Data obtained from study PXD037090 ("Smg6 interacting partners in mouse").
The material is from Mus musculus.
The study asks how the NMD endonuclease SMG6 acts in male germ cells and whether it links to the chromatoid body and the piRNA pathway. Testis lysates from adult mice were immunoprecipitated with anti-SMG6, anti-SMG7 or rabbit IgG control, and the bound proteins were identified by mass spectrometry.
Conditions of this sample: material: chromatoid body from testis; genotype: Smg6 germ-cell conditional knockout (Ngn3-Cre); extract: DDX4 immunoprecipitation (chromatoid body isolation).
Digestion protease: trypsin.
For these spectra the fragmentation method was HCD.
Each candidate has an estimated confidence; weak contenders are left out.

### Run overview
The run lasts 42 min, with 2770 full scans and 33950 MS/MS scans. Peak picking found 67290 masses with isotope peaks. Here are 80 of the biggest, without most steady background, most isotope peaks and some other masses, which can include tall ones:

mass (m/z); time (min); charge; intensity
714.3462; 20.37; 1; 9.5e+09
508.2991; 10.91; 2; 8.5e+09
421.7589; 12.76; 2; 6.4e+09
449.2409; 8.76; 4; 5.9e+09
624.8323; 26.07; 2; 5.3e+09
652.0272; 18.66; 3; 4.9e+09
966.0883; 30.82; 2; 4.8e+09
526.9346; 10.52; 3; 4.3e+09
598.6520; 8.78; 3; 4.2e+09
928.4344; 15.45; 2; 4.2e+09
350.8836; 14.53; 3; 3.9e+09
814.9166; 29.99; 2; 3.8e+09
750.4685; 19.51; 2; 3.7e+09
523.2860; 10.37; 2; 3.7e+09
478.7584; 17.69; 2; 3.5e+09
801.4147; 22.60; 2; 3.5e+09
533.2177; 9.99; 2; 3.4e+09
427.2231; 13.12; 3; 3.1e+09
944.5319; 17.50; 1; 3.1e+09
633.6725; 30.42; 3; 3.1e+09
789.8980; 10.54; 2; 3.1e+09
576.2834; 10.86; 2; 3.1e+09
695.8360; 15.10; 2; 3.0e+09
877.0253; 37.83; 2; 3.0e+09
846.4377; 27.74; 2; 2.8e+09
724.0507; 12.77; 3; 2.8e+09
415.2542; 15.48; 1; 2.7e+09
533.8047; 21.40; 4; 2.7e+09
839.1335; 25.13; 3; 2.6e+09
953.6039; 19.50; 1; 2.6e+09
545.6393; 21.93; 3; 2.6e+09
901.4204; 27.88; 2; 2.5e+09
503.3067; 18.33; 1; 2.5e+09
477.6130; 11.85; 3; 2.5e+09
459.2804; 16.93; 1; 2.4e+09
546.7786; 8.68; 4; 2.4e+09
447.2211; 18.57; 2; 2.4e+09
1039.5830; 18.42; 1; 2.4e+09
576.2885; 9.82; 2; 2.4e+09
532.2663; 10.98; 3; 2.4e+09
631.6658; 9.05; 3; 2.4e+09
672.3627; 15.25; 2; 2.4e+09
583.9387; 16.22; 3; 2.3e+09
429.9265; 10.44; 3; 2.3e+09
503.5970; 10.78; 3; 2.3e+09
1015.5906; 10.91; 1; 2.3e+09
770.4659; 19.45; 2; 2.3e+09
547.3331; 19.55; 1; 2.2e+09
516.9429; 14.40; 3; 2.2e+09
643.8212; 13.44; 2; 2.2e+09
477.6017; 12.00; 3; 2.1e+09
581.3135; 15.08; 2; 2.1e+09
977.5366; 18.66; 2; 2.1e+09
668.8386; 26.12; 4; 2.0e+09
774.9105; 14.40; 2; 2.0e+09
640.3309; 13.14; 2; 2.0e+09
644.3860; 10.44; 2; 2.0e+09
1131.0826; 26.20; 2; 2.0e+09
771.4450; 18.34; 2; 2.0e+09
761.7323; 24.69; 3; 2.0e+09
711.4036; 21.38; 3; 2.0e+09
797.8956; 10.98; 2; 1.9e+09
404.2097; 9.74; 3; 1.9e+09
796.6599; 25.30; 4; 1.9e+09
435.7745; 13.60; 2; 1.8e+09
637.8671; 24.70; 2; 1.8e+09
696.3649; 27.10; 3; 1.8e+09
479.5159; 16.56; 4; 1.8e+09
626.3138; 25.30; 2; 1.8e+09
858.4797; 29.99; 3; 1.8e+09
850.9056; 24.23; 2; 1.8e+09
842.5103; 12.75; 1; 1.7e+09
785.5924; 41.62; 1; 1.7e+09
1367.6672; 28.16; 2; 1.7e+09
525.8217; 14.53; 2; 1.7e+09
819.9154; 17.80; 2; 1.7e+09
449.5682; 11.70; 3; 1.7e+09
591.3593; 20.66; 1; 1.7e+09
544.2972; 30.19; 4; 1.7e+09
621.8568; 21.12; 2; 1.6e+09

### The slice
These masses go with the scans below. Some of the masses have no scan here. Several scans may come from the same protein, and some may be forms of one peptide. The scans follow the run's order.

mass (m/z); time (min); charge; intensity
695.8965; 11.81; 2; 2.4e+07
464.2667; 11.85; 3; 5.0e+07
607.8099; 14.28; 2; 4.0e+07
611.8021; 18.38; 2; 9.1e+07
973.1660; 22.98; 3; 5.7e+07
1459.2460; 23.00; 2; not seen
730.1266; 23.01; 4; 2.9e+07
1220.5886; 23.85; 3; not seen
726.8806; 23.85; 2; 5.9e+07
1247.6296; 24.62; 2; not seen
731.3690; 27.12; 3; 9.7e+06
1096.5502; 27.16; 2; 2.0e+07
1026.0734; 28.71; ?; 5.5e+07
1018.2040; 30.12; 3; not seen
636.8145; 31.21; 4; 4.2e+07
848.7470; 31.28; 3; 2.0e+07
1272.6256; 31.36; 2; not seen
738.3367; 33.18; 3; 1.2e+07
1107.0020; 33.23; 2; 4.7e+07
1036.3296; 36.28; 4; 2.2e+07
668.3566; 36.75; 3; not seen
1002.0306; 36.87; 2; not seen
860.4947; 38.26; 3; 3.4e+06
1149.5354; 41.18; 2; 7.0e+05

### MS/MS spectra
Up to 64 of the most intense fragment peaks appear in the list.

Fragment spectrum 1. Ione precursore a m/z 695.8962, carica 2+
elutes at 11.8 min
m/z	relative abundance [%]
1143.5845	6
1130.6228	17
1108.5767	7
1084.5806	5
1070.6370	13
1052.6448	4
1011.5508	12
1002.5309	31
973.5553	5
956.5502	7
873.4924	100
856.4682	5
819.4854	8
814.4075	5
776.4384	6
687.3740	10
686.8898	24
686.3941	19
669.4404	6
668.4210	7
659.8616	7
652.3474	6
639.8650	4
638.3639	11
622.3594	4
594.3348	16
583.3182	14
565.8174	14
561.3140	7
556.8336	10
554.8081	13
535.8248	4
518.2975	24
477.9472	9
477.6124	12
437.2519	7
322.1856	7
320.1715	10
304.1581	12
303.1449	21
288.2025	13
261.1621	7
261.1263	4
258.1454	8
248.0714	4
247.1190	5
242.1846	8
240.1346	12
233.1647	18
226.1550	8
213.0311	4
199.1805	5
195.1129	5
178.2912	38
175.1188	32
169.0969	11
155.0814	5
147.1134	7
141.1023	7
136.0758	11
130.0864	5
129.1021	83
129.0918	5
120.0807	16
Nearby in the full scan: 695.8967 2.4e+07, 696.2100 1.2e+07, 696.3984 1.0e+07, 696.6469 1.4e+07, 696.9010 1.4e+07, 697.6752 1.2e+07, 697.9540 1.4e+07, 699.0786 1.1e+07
Possible identities: {"FLKEPSKTWVR": "99%"}
Source protein: Protein maelstrom homolog (Mael, Q8BVN9)
What each peak is: 873.4924 is y(7); 175.1188 is y(1); 1002.5309 is y(8); 686.8898 is prec-H2O^2; 518.2975 is b(4); 233.1647 is a(2); 1130.6228 is y(9); 120.0807 is immonium F; 565.8174 is y(9)^2; 687.3740 is prec-NH3^2; 437.2519 is y(7)^2; 261.1621 is b(2); 561.3140 is y(4); 776.4384 is y(6); 856.4682 is y(7)-NH3; 622.3594 is y(10)^2

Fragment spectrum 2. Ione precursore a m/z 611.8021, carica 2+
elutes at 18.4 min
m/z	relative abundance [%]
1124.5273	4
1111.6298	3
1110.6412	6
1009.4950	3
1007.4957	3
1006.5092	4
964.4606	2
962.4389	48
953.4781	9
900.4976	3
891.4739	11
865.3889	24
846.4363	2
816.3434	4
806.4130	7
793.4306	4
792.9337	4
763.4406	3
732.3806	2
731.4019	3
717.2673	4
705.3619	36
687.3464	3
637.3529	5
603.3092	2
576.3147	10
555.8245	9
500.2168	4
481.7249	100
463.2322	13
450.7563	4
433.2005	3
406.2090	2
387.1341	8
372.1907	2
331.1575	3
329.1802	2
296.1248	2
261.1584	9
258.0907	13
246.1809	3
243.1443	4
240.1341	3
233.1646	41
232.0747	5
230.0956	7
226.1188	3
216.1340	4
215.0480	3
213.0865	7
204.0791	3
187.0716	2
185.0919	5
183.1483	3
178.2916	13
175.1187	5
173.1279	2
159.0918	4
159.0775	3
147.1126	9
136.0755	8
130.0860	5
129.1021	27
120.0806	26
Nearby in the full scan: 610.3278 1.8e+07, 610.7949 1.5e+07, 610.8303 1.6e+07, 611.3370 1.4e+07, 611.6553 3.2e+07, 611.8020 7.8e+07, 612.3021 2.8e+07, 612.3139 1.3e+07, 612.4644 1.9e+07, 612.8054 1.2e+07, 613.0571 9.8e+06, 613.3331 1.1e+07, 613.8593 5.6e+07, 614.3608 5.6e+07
Possible identities: {"FLPC[Carbamidomethyl]EIGC[Carbamidomethyl]VK": "99%"}
Source protein: Protein maelstrom homolog (Mael, Q8BVN9)
What each peak is: 481.7249 is y(8)^2; 962.4389 is y(8); 233.1646 is a(2); 705.3619 is y(6); 129.1021 is y(1)-H2O; 120.0806 is immonium F; 865.3889 is y(7); 258.0907 is internal PC[Carbamidomethyl]; 463.2322 is y(4); 576.3147 is y(5); 147.1126 is y(1); 261.1584 is b(2); 387.1341 is internal PC[Carbamidomethyl]E; 230.0956 is internal PC[Carbamidomethyl]-CO; 130.0860 is y(1)-NH3; 500.2168 is internal LPC[Carbamidomethyl]E; 717.2673 is internal PC[Carbamidomethyl]EIGC[Carbamidomethyl]; 246.1809 is y(2); 687.3464 is y(6)-H2O; 433.2005 is y(7)^2; 406.2090 is y(3)

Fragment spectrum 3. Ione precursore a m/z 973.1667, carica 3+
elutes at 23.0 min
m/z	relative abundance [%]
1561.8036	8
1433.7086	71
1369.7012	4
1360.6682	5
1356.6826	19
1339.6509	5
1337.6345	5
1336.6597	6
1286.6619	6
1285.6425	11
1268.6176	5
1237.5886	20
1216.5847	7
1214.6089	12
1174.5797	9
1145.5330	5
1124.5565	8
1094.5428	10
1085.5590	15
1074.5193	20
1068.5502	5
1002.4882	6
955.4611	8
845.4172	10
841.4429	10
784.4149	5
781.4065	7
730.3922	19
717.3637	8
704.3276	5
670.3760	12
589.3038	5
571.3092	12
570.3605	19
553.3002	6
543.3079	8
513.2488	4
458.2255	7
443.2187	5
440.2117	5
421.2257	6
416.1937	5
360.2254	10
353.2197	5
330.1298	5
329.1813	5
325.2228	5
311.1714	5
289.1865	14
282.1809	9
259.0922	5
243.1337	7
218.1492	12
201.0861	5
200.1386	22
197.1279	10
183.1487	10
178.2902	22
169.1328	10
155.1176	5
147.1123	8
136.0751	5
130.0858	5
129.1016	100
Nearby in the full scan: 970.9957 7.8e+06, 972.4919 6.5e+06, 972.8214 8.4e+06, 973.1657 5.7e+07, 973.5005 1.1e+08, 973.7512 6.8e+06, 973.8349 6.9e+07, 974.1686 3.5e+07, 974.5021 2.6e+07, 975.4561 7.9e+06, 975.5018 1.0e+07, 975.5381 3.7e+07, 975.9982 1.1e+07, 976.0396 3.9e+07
Possible identities: {"KAEEIVNGMIEAAKPVYTQDC[Carbamidomethyl]PLAAAK": "99%"}
Source protein: Alanine--tRNA ligase, cytoplasmic (Aars1, Q8BGQ7)
What each peak is: 129.1016 is y(1)-H2O; 1433.7086 is y(13); 200.1386 is b(2); 1237.5886 is y(11); 1074.5193 is y(10); 570.3605 is y(6); 1356.6826 is b(13); 730.3922 is y(7); 1085.5590 is b(10); 289.1865 is y(3); 670.3760 is b(6); 571.3092 is b(5); 218.1492 is y(2); 1214.6089 is b(11); 1285.6425 is b(12); 841.4429 is b(8); 845.4172 is y(8); 169.1328 is internal PV-CO; 1094.5428 is b(20)^2; 197.1279 is internal PV; 360.2254 is y(4); 1174.5797 is b(21)^2; 282.1809 is internal PLA; 147.1123 is y(1); 1561.8036 is y(14); 717.3637 is y(13)^2; 1124.5565 is y(21)^2; 955.4611 is b(9)-NH3; 243.1337 is internal EI; 458.2255 is b(4); 781.4065 is y(14)^2; 1336.6597 is y(12); 421.2257 is b(8)^2; 553.3002 is b(5)-H2O; 311.1714 is b(3)-H2O; 440.2117 is b(4)-H2O; 353.2197 is internal PLAA; 784.4149 is b(7); 416.1937 is internal NGMI; 259.0922 is internal EE; 136.0751 is immonium Y; 1339.6509 is b(13)-NH3; 704.3276 is internal PVYTQD; 1268.6176 is b(12)-NH3; 325.2228 is internal KPV; 201.0861 is internal AE; 329.1813 is b(3); 130.0858 is y(1)-NH3; 1068.5502 is b(10)-NH3; 330.1298 is internal AEE

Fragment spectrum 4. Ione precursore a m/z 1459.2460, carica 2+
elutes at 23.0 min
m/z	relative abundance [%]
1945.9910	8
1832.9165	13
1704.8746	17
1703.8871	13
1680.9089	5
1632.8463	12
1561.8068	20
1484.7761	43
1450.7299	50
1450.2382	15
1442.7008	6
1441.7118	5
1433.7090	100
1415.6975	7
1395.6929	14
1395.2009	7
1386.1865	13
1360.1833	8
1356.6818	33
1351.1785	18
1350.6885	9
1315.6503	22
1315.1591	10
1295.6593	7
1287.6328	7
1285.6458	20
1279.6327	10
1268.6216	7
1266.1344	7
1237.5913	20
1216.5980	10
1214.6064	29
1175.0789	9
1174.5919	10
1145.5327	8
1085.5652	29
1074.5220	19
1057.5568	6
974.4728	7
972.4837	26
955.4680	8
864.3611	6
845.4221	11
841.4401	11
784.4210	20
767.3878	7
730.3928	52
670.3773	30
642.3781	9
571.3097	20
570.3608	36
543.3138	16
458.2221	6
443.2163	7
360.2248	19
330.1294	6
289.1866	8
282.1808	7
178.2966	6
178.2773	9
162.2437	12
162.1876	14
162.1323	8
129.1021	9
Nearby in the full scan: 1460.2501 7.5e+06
The same neutral mass as scan 3, in a different charge state and at about the same time. Recurring here: that scan's y(4), y(6), y(7), y(8), y(10), y(11), y(13) and y(14).
Possible identities: {"KAEEIVNGMIEAAKPVYTQDC[Carbamidomethyl]PLAAAK": "99%"}
Source protein: Alanine--tRNA ligase, cytoplasmic (Aars1, Q8BGQ7)
What each peak is: 1433.7090 is y(13); 730.3928 is y(7); 1450.7299 is prec-NH3^2; 1484.7761 is b(14); 570.3608 is y(6); 1356.6818 is b(13); 670.3773 is b(6); 1085.5652 is b(10); 1214.6064 is b(11); 972.4837 is b(9); 1315.6503 is b(24)^2 M+1; 1561.8068 is y(14); 784.4210 is b(7); 1285.6458 is b(12); 1237.5913 is y(11); 571.3097 is b(5); 360.2248 is y(4); 1074.5220 is y(10); 1351.1785 is y(25)-NH3^2; 543.3138 is a(5); 1450.2382 is prec-H2O^2; 1395.6929 is y(26)^2 M+1; 1703.8871 is y(16); 1386.1865 is b(26)^2; 1832.9165 is y(17); 1632.8463 is y(15); 845.4221 is y(8); 841.4401 is b(8); 1315.1591 is b(24)^2; 1279.6327 is b(23)^2; 129.1021 is y(1)-H2O; 1350.6885 is b(25)^2; 642.3781 is a(6); 289.1866 is y(3); 1945.9910 is y(18); 1395.2009 is y(26)^2; 282.1808 is internal PLA; 767.3878 is b(7)-NH3; 1268.6216 is b(12)-NH3; 1415.6975 is y(13)-H2O; 443.2163 is internal AEEI; 330.1294 is internal AEE; 458.2221 is b(4); 1680.9089 is b(16)

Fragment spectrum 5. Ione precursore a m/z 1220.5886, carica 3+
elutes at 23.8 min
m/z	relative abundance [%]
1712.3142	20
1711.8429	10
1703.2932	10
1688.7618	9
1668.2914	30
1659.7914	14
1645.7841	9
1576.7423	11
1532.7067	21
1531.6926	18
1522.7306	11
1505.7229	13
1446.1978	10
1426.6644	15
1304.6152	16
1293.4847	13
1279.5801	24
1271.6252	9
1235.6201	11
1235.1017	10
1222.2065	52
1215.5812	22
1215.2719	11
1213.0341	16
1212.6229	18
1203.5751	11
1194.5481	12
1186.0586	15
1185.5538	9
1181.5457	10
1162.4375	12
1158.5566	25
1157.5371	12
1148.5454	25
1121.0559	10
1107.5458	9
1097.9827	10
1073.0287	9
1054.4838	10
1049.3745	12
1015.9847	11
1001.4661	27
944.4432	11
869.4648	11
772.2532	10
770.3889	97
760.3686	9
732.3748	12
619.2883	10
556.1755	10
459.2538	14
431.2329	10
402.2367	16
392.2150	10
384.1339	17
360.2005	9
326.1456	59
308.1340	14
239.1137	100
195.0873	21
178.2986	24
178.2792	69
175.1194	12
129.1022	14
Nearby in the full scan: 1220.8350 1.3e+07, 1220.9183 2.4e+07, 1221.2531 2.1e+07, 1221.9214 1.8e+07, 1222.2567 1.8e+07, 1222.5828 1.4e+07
Possible identities: {"THSPQTSAMLFTVDNEAGKITC[Carbamidomethyl]LC[Carbamidomethyl]QVPQNAANR": "90%"}
Source protein: Alanine--tRNA ligase, cytoplasmic (Aars1, Q8BGQ7)
What each peak is: 239.1137 is b(2); 770.3889 is y(7); 326.1456 is b(3); 1532.7067 is y(13) M+1; 1531.6926 is y(13); 308.1340 is b(3)-H2O; 175.1194 is y(1); 1157.5371 is y(10); 869.4648 is y(8); 944.4432 is b(18)^2; 1054.4838 is b(10); 431.2329 is y(4); 360.2005 is y(3)

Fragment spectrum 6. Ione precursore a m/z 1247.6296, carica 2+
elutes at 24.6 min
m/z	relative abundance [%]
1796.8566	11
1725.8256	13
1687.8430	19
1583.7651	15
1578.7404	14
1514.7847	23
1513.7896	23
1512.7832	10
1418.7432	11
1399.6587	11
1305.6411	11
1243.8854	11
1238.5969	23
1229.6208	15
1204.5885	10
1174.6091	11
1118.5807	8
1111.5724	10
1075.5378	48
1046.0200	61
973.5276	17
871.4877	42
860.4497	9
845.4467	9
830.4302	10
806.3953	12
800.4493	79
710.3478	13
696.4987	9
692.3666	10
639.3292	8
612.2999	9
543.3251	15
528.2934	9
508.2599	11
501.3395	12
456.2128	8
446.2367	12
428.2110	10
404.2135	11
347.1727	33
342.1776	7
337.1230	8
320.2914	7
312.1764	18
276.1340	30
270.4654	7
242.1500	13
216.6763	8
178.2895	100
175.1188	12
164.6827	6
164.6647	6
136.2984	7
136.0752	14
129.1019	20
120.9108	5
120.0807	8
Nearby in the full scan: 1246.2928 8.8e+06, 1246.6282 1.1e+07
Possible identities: {"SSKTPPEAIALC[Carbamidomethyl]SSLLEYTPSSR": "90%", "FQALSMQSSPNGQFVAPSDIQLK with an M+1 precursor": "5%"}
Source protein: Glycogen synthase kinase-3 alpha (Gsk3a, Q2NL51)
What each peak is (top candidate): 1046.0200 is y(19)^2; 1238.5969 is b(12)-NH3; 1583.7651 is y(14); 136.0752 is immonium Y; 710.3478 is y(6); 175.1188 is y(1); 446.2367 is y(4); 1399.6587 is y(12); 404.2135 is b(4)

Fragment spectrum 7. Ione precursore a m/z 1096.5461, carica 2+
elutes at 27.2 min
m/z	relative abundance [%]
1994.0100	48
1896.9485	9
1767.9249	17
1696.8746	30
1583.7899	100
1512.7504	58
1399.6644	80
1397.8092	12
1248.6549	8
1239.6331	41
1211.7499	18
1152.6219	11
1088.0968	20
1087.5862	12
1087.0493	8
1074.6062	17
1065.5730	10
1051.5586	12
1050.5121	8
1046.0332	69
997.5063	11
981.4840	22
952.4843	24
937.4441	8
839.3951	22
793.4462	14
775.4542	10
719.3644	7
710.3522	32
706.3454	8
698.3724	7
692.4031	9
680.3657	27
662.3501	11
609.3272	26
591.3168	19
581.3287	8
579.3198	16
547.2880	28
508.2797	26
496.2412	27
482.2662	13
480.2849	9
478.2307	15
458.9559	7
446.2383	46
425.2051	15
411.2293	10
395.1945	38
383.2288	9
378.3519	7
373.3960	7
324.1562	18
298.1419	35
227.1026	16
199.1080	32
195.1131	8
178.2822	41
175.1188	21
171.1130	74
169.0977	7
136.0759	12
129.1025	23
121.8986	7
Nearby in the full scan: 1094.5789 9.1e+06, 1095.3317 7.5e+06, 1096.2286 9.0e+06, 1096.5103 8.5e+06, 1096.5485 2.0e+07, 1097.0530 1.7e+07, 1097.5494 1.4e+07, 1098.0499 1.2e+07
Relative to scan 6, the neutral mass is about 302.17 Da lighter. The peaks in common include scan 6's y(1), y(4), y(6), y(12), y(14) and y(19)^2.
Possible identities: {"TPPEAIALC[Carbamidomethyl]SSLLEYTPSSR": "99%"}
Source protein: Glycogen synthase kinase-3 alpha (Gsk3a, Q2NL51)
What each peak is: 1583.7899 is y(14); 1399.6644 is y(12); 171.1130 is a(2); 1046.0332 is y(19)^2; 1512.7504 is y(13); 1994.0100 is y(18); 446.2383 is y(4); 1239.6331 is y(11); 395.1945 is internal PPEA; 298.1419 is internal PEA; 710.3522 is y(6); 199.1080 is b(2); 1696.8746 is y(15); 547.2880 is y(5); 680.3657 is b(7); 496.2412 is b(5); 508.2797 is internal PPEAI; 609.3272 is b(6); 952.4843 is y(8); 839.3951 is y(7); 175.1188 is y(1); 591.3168 is b(6)-H2O; 324.1562 is internal PPE; 1767.9249 is y(16); 227.1026 is internal PE; 579.3198 is internal PPEAIA; 478.2307 is b(5)-H2O; 425.2051 is b(4); 793.4462 is b(8); 482.2662 is internal PEAIA; 136.0759 is immonium Y; 997.5063 is y(18)^2; 662.3501 is b(7)-H2O; 411.2293 is internal PEAI; 1065.5730 is y(9); 1896.9485 is y(17); 195.1131 is internal PP

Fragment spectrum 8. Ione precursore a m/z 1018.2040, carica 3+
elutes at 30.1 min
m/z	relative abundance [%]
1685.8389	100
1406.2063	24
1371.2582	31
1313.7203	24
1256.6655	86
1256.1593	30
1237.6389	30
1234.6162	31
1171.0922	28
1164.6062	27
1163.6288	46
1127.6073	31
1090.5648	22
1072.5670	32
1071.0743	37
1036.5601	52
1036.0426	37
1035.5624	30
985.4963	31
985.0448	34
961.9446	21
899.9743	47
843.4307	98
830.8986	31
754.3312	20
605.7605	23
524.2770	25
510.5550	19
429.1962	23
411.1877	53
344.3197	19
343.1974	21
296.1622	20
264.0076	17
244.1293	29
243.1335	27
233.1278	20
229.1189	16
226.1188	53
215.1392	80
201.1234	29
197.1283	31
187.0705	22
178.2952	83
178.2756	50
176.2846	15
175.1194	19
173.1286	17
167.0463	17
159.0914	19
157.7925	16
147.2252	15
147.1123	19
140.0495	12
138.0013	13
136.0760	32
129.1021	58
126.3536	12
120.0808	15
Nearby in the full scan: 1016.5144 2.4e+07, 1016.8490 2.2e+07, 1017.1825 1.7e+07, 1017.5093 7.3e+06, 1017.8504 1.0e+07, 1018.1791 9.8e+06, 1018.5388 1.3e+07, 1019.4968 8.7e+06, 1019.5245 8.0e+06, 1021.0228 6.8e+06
Possible identities: {"EIADLGEALATAVIPQWQKDEQRETLK": "90%"}
Source protein: Alanine--tRNA ligase, cytoplasmic (Aars1, Q8BGQ7)
What each peak is: 1685.8389 is y(13); 843.4307 is y(13)^2; 1256.6655 is y(10)-H2O; 215.1392 is a(2); 129.1021 is y(1)-H2O; 411.1877 is b(4)-H2O; 226.1188 is internal ATA-H2O; 899.9743 is y(14)^2; 1071.0743 is y(18)^2; 1127.6073 is y(19)^2; 1256.1593 is y(22)^2; 244.1293 is internal ATA; 243.1335 is b(2); 429.1962 is b(4); 343.1974 is internal ATAV; 296.1622 is b(3)-H2O; 147.1123 is y(1); 159.0914 is immonium W

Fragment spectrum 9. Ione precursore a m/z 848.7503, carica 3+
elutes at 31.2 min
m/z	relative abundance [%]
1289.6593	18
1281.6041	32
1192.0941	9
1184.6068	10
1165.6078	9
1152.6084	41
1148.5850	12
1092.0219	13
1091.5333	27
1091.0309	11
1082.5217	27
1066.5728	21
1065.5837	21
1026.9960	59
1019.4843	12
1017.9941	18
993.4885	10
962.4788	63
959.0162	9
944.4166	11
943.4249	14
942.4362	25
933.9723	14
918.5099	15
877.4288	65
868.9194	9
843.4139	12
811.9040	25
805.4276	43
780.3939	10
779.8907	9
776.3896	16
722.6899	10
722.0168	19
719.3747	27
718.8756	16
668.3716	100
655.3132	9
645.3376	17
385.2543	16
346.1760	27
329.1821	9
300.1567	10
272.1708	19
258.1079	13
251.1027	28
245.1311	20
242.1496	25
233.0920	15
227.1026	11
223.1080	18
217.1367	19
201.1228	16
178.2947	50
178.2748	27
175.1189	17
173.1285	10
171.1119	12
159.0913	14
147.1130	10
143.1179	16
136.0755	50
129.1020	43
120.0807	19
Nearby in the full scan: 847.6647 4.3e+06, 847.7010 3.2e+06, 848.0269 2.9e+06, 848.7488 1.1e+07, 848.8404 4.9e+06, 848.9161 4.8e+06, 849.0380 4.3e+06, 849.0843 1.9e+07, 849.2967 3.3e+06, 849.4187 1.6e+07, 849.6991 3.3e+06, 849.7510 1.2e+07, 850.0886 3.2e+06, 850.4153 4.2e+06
Possible identities: {"YSLQEGIMADFHSFIHPGEIPR": "99%"}
Source protein: Protein maelstrom homolog (Mael, Q8BVN9)
What each peak is: 668.3716 is y(6); 877.4288 is y(15)^2; 962.4788 is y(17)^2; 1026.9960 is y(18)^2; 136.0755 is immonium Y; 805.4276 is y(7); 1152.6084 is y(10); 251.1027 is b(2); 1091.5333 is y(19)^2 M+1; 719.3747 is y(12)^2 M+1; 1082.5217 is y(19)-NH3^2; 346.1760 is b(3)-H2O; 242.1496 is internal LQ; 811.9040 is y(14)^2; 1065.5837 is y(9); 245.1311 is internal IM; 272.1708 is y(2); 217.1367 is internal IM-CO; 120.0807 is immonium F; 223.1080 is a(2); 1017.9941 is y(18)-H2O^2; 1289.6593 is y(11); 175.1189 is y(1); 645.3376 is y(11)^2; 201.1228 is internal SL; 776.3896 is y(13)^2; 143.1179 is internal GI-CO; 385.2543 is y(3); 718.8756 is y(12)^2; 918.5099 is y(8); 233.0920 is b(2)-H2O; 933.9723 is y(16)^2; 258.1079 is internal QE; 171.1119 is internal GI; 1091.0309 is y(19)^2; 300.1567 is internal EGI; 173.1285 is internal SL-CO; 329.1821 is internal SLQ; 868.9194 is y(15)-NH3^2

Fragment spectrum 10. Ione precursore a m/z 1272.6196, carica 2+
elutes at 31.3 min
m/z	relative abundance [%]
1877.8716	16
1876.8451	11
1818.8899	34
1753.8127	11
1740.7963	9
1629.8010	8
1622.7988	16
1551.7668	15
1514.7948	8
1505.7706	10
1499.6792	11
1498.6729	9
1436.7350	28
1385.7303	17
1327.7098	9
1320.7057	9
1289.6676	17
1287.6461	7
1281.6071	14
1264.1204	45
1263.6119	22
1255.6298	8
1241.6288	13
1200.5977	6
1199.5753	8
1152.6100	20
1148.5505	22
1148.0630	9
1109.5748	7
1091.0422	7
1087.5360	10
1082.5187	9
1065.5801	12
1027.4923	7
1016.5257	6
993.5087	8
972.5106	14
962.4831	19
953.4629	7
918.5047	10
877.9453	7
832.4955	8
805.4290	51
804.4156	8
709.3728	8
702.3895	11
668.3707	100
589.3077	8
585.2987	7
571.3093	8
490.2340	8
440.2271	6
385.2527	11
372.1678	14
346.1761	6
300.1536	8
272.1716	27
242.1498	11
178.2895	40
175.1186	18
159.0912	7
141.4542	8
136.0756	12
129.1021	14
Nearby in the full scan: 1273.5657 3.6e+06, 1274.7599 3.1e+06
Same neutral mass as scan 9, at another charge and at about the same time. Recurring here: that scan's y(3), y(6), y(7), y(8), y(9), y(10), y(11) and y(17)^2.
Possible identities: {"YSLQEGIMADFHSFIHPGEIPR": "99%"}
Source protein: Protein maelstrom homolog (Mael, Q8BVN9)
What each peak is: 668.3707 is y(6); 805.4290 is y(7); 1264.1204 is prec-H2O^2 M+1; 1436.7350 is y(12); 272.1716 is y(2); 1263.6119 is prec-H2O^2; 1152.6100 is y(10); 962.4831 is y(17)^2; 175.1186 is y(1); 1289.6676 is y(11); 1622.7988 is y(14); 1551.7668 is y(13); 372.1678 is internal FHS; 1065.5801 is y(9); 136.0756 is immonium Y; 385.2527 is y(3); 1876.8451 is b(16); 242.1498 is internal LQ; 918.5047 is y(8); 1082.5187 is y(19)-NH3^2; 571.3093 is y(5); 300.1536 is internal EGI; 953.4629 is y(17)-H2O^2; 346.1761 is b(3)-H2O

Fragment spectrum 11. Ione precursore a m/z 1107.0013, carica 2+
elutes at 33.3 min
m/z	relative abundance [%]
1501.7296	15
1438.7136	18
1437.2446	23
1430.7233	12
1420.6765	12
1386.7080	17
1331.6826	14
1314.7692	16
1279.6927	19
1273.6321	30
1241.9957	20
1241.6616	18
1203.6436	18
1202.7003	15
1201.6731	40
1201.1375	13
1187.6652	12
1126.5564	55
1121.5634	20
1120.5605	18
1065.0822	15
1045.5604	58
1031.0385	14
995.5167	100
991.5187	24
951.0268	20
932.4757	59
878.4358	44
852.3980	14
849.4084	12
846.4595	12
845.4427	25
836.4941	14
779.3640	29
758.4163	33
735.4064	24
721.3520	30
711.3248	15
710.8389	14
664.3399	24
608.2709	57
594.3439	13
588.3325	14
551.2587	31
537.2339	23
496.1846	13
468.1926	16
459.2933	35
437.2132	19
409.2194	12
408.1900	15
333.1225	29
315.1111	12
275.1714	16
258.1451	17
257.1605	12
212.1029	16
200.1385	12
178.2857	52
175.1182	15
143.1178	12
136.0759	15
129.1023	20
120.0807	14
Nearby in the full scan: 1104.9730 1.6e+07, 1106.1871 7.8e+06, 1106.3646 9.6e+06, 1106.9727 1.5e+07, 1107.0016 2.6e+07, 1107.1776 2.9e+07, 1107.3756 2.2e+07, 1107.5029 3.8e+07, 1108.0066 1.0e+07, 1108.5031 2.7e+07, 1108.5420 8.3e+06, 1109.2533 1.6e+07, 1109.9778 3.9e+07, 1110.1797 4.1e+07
Possible identities: {"MSNYDTDLFMPYFEAIQK": "99%"}
Source protein: Alanine--tRNA ligase, cytoplasmic (Aars1, Q8BGQ7)
What each peak is: 995.5167 is y(8); 608.2709 is internal PYFEA; 1126.5564 is y(9); 459.2933 is y(4); 721.3520 is internal PYFEAI; 1273.6321 is y(10); 333.1225 is b(3); 735.4064 is y(6); 537.2339 is internal PYFE; 129.1023 is y(1)-H2O; 1386.7080 is y(11); 258.1451 is y(2)-NH3; 275.1714 is y(2); 468.1926 is a(4); 136.0759 is immonium Y; 408.1900 is internal PYF; 1501.7296 is y(12); 588.3325 is y(5); 120.0807 is immonium F; 496.1846 is b(4); 315.1111 is b(3)-H2O; 257.1605 is y(2)-H2O

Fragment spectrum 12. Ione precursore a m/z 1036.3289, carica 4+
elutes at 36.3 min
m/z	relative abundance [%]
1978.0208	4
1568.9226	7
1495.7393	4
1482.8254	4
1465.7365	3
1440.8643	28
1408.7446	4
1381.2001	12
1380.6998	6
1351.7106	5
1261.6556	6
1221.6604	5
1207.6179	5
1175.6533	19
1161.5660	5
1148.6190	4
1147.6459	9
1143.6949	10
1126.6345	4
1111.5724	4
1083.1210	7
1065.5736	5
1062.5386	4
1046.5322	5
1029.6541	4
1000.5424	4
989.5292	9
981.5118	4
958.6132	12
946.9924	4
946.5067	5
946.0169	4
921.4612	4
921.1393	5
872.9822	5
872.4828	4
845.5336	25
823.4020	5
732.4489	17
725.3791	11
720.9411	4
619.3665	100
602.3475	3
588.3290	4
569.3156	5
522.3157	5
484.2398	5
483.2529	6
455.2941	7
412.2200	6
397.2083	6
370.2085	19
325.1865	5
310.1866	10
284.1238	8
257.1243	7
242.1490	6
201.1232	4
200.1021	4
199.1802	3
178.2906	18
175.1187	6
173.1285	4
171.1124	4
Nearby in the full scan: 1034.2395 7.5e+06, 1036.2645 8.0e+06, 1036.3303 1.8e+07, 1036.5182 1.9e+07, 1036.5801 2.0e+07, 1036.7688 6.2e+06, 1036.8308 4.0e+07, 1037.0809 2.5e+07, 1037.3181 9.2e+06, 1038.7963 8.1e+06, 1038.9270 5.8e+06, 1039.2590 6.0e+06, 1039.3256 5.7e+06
Possible identities: {"LGAQLPNDRPLPPLFNFSPGELSIQPSLNAILIPPHLR": "99%"}
Source protein: Glycogen synthase kinase-3 alpha (Gsk3a, Q2NL51)
What each peak is: 619.3665 is y(5); 1440.8643 is y(13); 845.5336 is y(7); 1175.6533 is b(11); 370.2085 is b(4); 732.4489 is y(6); 958.6132 is y(8); 310.1866 is y(5)^2; 1143.6949 is y(10); 989.5292 is b(18)^2; 284.1238 is internal PGE; 257.1243 is internal GAQ; 1568.9226 is y(14); 1083.1210 is y(20)^2; 175.1187 is y(1); 412.2200 is internal PSLN; 397.2083 is internal PGEL; 483.2529 is internal PSLNA; 242.1490 is b(3); 484.2398 is internal PGELS; 522.3157 is y(4); 872.9822 is b(16)^2 M+1; 325.1865 is internal LPN; 1351.7106 is b(25)^2; 171.1124 is b(2); 1029.6541 is y(9); 720.9411 is y(13)^2; 200.1021 is internal AQ; 1482.8254 is b(14); 946.0169 is b(17)^2; 1126.6345 is y(21)^2; 201.1232 is internal LS; 173.1285 is internal LS-CO; 872.4828 is b(16)^2; 588.3290 is b(11)^2

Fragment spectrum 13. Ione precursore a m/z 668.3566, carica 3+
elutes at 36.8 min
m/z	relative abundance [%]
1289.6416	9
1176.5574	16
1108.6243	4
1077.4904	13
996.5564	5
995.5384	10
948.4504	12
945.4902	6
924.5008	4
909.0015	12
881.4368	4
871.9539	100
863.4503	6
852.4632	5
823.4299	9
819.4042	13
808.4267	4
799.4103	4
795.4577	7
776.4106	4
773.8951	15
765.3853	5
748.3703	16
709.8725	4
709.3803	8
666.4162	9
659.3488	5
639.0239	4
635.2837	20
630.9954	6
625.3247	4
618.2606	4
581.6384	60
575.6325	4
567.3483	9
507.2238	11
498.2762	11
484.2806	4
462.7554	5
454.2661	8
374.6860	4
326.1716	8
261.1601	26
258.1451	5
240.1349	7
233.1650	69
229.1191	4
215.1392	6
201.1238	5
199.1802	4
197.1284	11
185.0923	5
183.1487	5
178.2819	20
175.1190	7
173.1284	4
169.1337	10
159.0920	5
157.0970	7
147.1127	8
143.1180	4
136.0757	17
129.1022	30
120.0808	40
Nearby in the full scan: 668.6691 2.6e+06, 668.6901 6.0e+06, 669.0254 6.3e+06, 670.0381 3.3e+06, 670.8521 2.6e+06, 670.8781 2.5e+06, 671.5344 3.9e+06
Possible identities: {"IFPVEKLVEEAIQC[Carbamidomethyl]AEK": "99%"}
Source protein: Enoyl-CoA hydratase, mitochondrial (Echs1, Q8BH95)
What each peak is: 871.9539 is y(15)^2; 233.1650 is a(2); 581.6384 is y(15)^3; 120.0808 is immonium F; 129.1022 is y(1)-H2O; 261.1601 is b(2); 635.2837 is y(5); 748.3703 is y(6); 1176.5574 is y(10); 773.8951 is y(13)^2; 819.4042 is y(7); 1077.4904 is y(9); 948.4504 is y(8); 197.1284 is internal PV; 507.2238 is y(4); 169.1337 is internal PV-CO; 567.3483 is internal PVEKL; 666.4162 is internal PVEKLV; 823.4299 is y(14)^2; 1289.6416 is y(11); 454.2661 is internal PVEK; 147.1127 is y(1); 326.1716 is internal PVE; 945.4902 is y(16)^2; 258.1451 is y(2)-H2O; 765.3853 is y(13)-NH3^2; 201.1238 is internal VE-CO; 618.2606 is y(5)-NH3; 374.6860 is y(6)^2; 229.1191 is internal VE

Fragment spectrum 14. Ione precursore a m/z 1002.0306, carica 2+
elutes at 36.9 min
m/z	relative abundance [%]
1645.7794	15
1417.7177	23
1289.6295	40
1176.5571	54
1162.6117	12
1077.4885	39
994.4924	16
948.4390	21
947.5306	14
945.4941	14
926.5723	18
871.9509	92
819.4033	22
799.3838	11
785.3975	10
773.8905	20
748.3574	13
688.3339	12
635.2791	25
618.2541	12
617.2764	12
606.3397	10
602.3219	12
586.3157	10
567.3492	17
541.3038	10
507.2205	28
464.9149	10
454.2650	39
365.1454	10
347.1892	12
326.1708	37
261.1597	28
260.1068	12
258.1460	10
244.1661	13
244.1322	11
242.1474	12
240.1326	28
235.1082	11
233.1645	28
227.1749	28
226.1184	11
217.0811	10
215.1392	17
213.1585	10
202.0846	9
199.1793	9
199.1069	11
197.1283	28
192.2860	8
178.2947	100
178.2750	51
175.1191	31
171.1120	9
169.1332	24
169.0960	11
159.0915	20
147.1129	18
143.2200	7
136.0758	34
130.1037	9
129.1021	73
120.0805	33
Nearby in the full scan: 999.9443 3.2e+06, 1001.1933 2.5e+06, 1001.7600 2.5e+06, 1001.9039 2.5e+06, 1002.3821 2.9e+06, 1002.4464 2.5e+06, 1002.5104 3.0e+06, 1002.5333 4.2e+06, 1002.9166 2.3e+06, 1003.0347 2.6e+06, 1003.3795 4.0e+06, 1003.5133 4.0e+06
Same neutral mass as scan 13, in a different charge state and at about the same time. Shared peaks include that scan's y(7), y(8), y(9), y(10), y(11), y(13)^2, y(15)^2 and y(16)^2.
Possible identities: {"IFPVEKLVEEAIQC[Carbamidomethyl]AEK": "99%"}
Source protein: Enoyl-CoA hydratase, mitochondrial (Echs1, Q8BH95)
What each peak is: 871.9509 is y(15)^2; 129.1021 is y(1)-H2O; 1176.5571 is y(10); 1289.6295 is y(11); 1077.4885 is y(9); 454.2650 is internal PVEK; 326.1708 is internal PVE; 120.0805 is immonium F; 233.1645 is a(2); 197.1283 is internal PV; 261.1597 is b(2); 507.2205 is y(4); 635.2791 is y(5); 169.1332 is internal PV-CO; 1417.7177 is y(12); 819.4033 is y(7); 948.4390 is y(8); 773.8905 is y(13)^2; 926.5723 is b(8); 147.1129 is y(1); 567.3492 is internal PVEKL; 945.4941 is y(16)^2; 748.3574 is y(6); 618.2541 is y(5)-NH3; 242.1474 is internal IQ; 347.1892 is y(3); 617.2764 is y(5)-H2O; 213.1585 is internal LV; 258.1460 is y(2)-H2O; 586.3157 is b(5); 130.1037 is y(1)-H2O M+1

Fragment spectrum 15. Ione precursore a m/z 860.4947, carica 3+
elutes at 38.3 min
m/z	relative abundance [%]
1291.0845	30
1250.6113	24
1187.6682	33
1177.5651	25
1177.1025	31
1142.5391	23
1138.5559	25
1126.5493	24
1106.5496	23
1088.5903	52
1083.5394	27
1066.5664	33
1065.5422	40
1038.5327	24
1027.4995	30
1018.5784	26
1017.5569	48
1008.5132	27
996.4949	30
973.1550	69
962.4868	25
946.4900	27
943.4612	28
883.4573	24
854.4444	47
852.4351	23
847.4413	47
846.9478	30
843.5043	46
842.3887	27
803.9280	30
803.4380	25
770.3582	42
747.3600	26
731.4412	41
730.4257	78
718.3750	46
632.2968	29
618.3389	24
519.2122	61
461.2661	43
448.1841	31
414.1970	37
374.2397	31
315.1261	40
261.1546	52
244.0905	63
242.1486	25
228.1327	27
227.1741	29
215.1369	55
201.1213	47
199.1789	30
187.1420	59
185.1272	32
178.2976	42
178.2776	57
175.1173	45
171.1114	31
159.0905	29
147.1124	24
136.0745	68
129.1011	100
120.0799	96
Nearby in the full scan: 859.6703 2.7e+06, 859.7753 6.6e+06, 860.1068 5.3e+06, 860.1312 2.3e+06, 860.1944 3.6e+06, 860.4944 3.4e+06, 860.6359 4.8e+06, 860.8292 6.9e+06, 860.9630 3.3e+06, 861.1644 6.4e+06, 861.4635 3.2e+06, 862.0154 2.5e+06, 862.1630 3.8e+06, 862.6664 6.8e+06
Possible identities: {"DQAVENILLSPLVVASSLGLVSLGGK": "90%"}
Source protein: Serpin H1 (Serpinh1, P19324)
What each peak is: 129.1011 is y(1)-H2O; 244.0905 is b(2); 261.1546 is y(3); 461.2661 is y(5); 770.3582 is b(7); 1065.5422 is b(10)-H2O; 315.1261 is b(3); 414.1970 is b(4); 374.2397 is y(4); 883.4573 is b(8); 147.1124 is y(1)

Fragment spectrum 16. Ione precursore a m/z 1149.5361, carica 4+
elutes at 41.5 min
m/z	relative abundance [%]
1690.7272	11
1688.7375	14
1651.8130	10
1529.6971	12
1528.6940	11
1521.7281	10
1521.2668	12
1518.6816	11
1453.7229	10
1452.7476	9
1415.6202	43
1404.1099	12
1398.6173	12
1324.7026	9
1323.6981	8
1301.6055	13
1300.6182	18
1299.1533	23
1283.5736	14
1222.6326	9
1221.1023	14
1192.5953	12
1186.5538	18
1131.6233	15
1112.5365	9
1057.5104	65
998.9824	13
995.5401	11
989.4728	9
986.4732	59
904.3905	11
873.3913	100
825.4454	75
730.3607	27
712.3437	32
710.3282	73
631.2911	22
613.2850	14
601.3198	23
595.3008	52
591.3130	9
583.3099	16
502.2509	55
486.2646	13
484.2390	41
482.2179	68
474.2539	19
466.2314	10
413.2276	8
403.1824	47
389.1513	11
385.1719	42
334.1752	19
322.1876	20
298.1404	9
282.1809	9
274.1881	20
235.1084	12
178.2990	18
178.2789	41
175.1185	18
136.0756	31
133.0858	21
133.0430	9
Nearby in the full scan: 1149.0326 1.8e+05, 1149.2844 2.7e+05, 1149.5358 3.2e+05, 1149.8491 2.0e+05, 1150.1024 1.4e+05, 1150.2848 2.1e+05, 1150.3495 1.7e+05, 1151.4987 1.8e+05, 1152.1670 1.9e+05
Possible identities: none found

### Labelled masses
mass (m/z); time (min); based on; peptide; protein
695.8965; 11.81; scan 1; FLKEPSKTWVR; Mael
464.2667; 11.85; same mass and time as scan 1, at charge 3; FLKEPSKTWVR; Mael
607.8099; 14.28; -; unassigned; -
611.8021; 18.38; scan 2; FLPC[Carbamidomethyl]EIGC[Carbamidomethyl]VK; Mael
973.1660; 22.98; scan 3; KAEEIVNGMIEAAKPVYTQDC[Carbamidomethyl]PLAAAK; Aars1
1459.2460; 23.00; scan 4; KAEEIVNGMIEAAKPVYTQDC[Carbamidomethyl]PLAAAK; Aars1
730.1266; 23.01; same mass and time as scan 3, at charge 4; KAEEIVNGMIEAAKPVYTQDC[Carbamidomethyl]PLAAAK; Aars1
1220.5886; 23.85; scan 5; THSPQTSAMLFTVDNEAGKITC[Carbamidomethyl]LC[Carbamidomethyl]QVPQNAANR; Aars1
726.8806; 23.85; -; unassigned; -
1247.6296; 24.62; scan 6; SSKTPPEAIALC[Carbamidomethyl]SSLLEYTPSSR; Gsk3a
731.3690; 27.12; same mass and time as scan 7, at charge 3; TPPEAIALC[Carbamidomethyl]SSLLEYTPSSR; Gsk3a
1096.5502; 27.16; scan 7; TPPEAIALC[Carbamidomethyl]SSLLEYTPSSR; Gsk3a
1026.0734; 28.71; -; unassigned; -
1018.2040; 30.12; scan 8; EIADLGEALATAVIPQWQKDEQRETLK; Aars1
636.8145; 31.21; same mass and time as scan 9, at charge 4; YSLQEGIMADFHSFIHPGEIPR; Mael
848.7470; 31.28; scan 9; YSLQEGIMADFHSFIHPGEIPR; Mael
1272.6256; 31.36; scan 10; YSLQEGIMADFHSFIHPGEIPR; Mael
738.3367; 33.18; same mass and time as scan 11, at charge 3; MSNYDTDLFMPYFEAIQK; Aars1
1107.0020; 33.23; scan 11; MSNYDTDLFMPYFEAIQK; Aars1
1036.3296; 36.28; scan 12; LGAQLPNDRPLPPLFNFSPGELSIQPSLNAILIPPHLR; Gsk3a
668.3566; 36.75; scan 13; IFPVEKLVEEAIQC[Carbamidomethyl]AEK; Echs1
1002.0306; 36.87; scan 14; IFPVEKLVEEAIQC[Carbamidomethyl]AEK; Echs1
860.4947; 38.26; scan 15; DQAVENILLSPLVVASSLGLVSLGGK; Serpinh1
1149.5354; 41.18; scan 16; unassigned; -

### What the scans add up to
- Scans 1, 2, 9 and 10: 3 peptides of Protein maelstrom homolog (Mael, Q8BVN9). These scans cover residues 134-165 and 257-267 of its 434 residues.
- Scans 3, 4, 5, 8 and 11: 4 peptides of Alanine--tRNA ligase, cytoplasmic (Aars1, Q8BGQ7). These scans cover residues 255-272, 651-677, 794-820 and 880-912 of its 968 residues.
- Scans 6, 7 and 12: 3 peptides of Glycogen synthase kinase-3 alpha (Gsk3a, Q2NL51). These scans cover residues 370-392 and 410-447 of its 490 residues.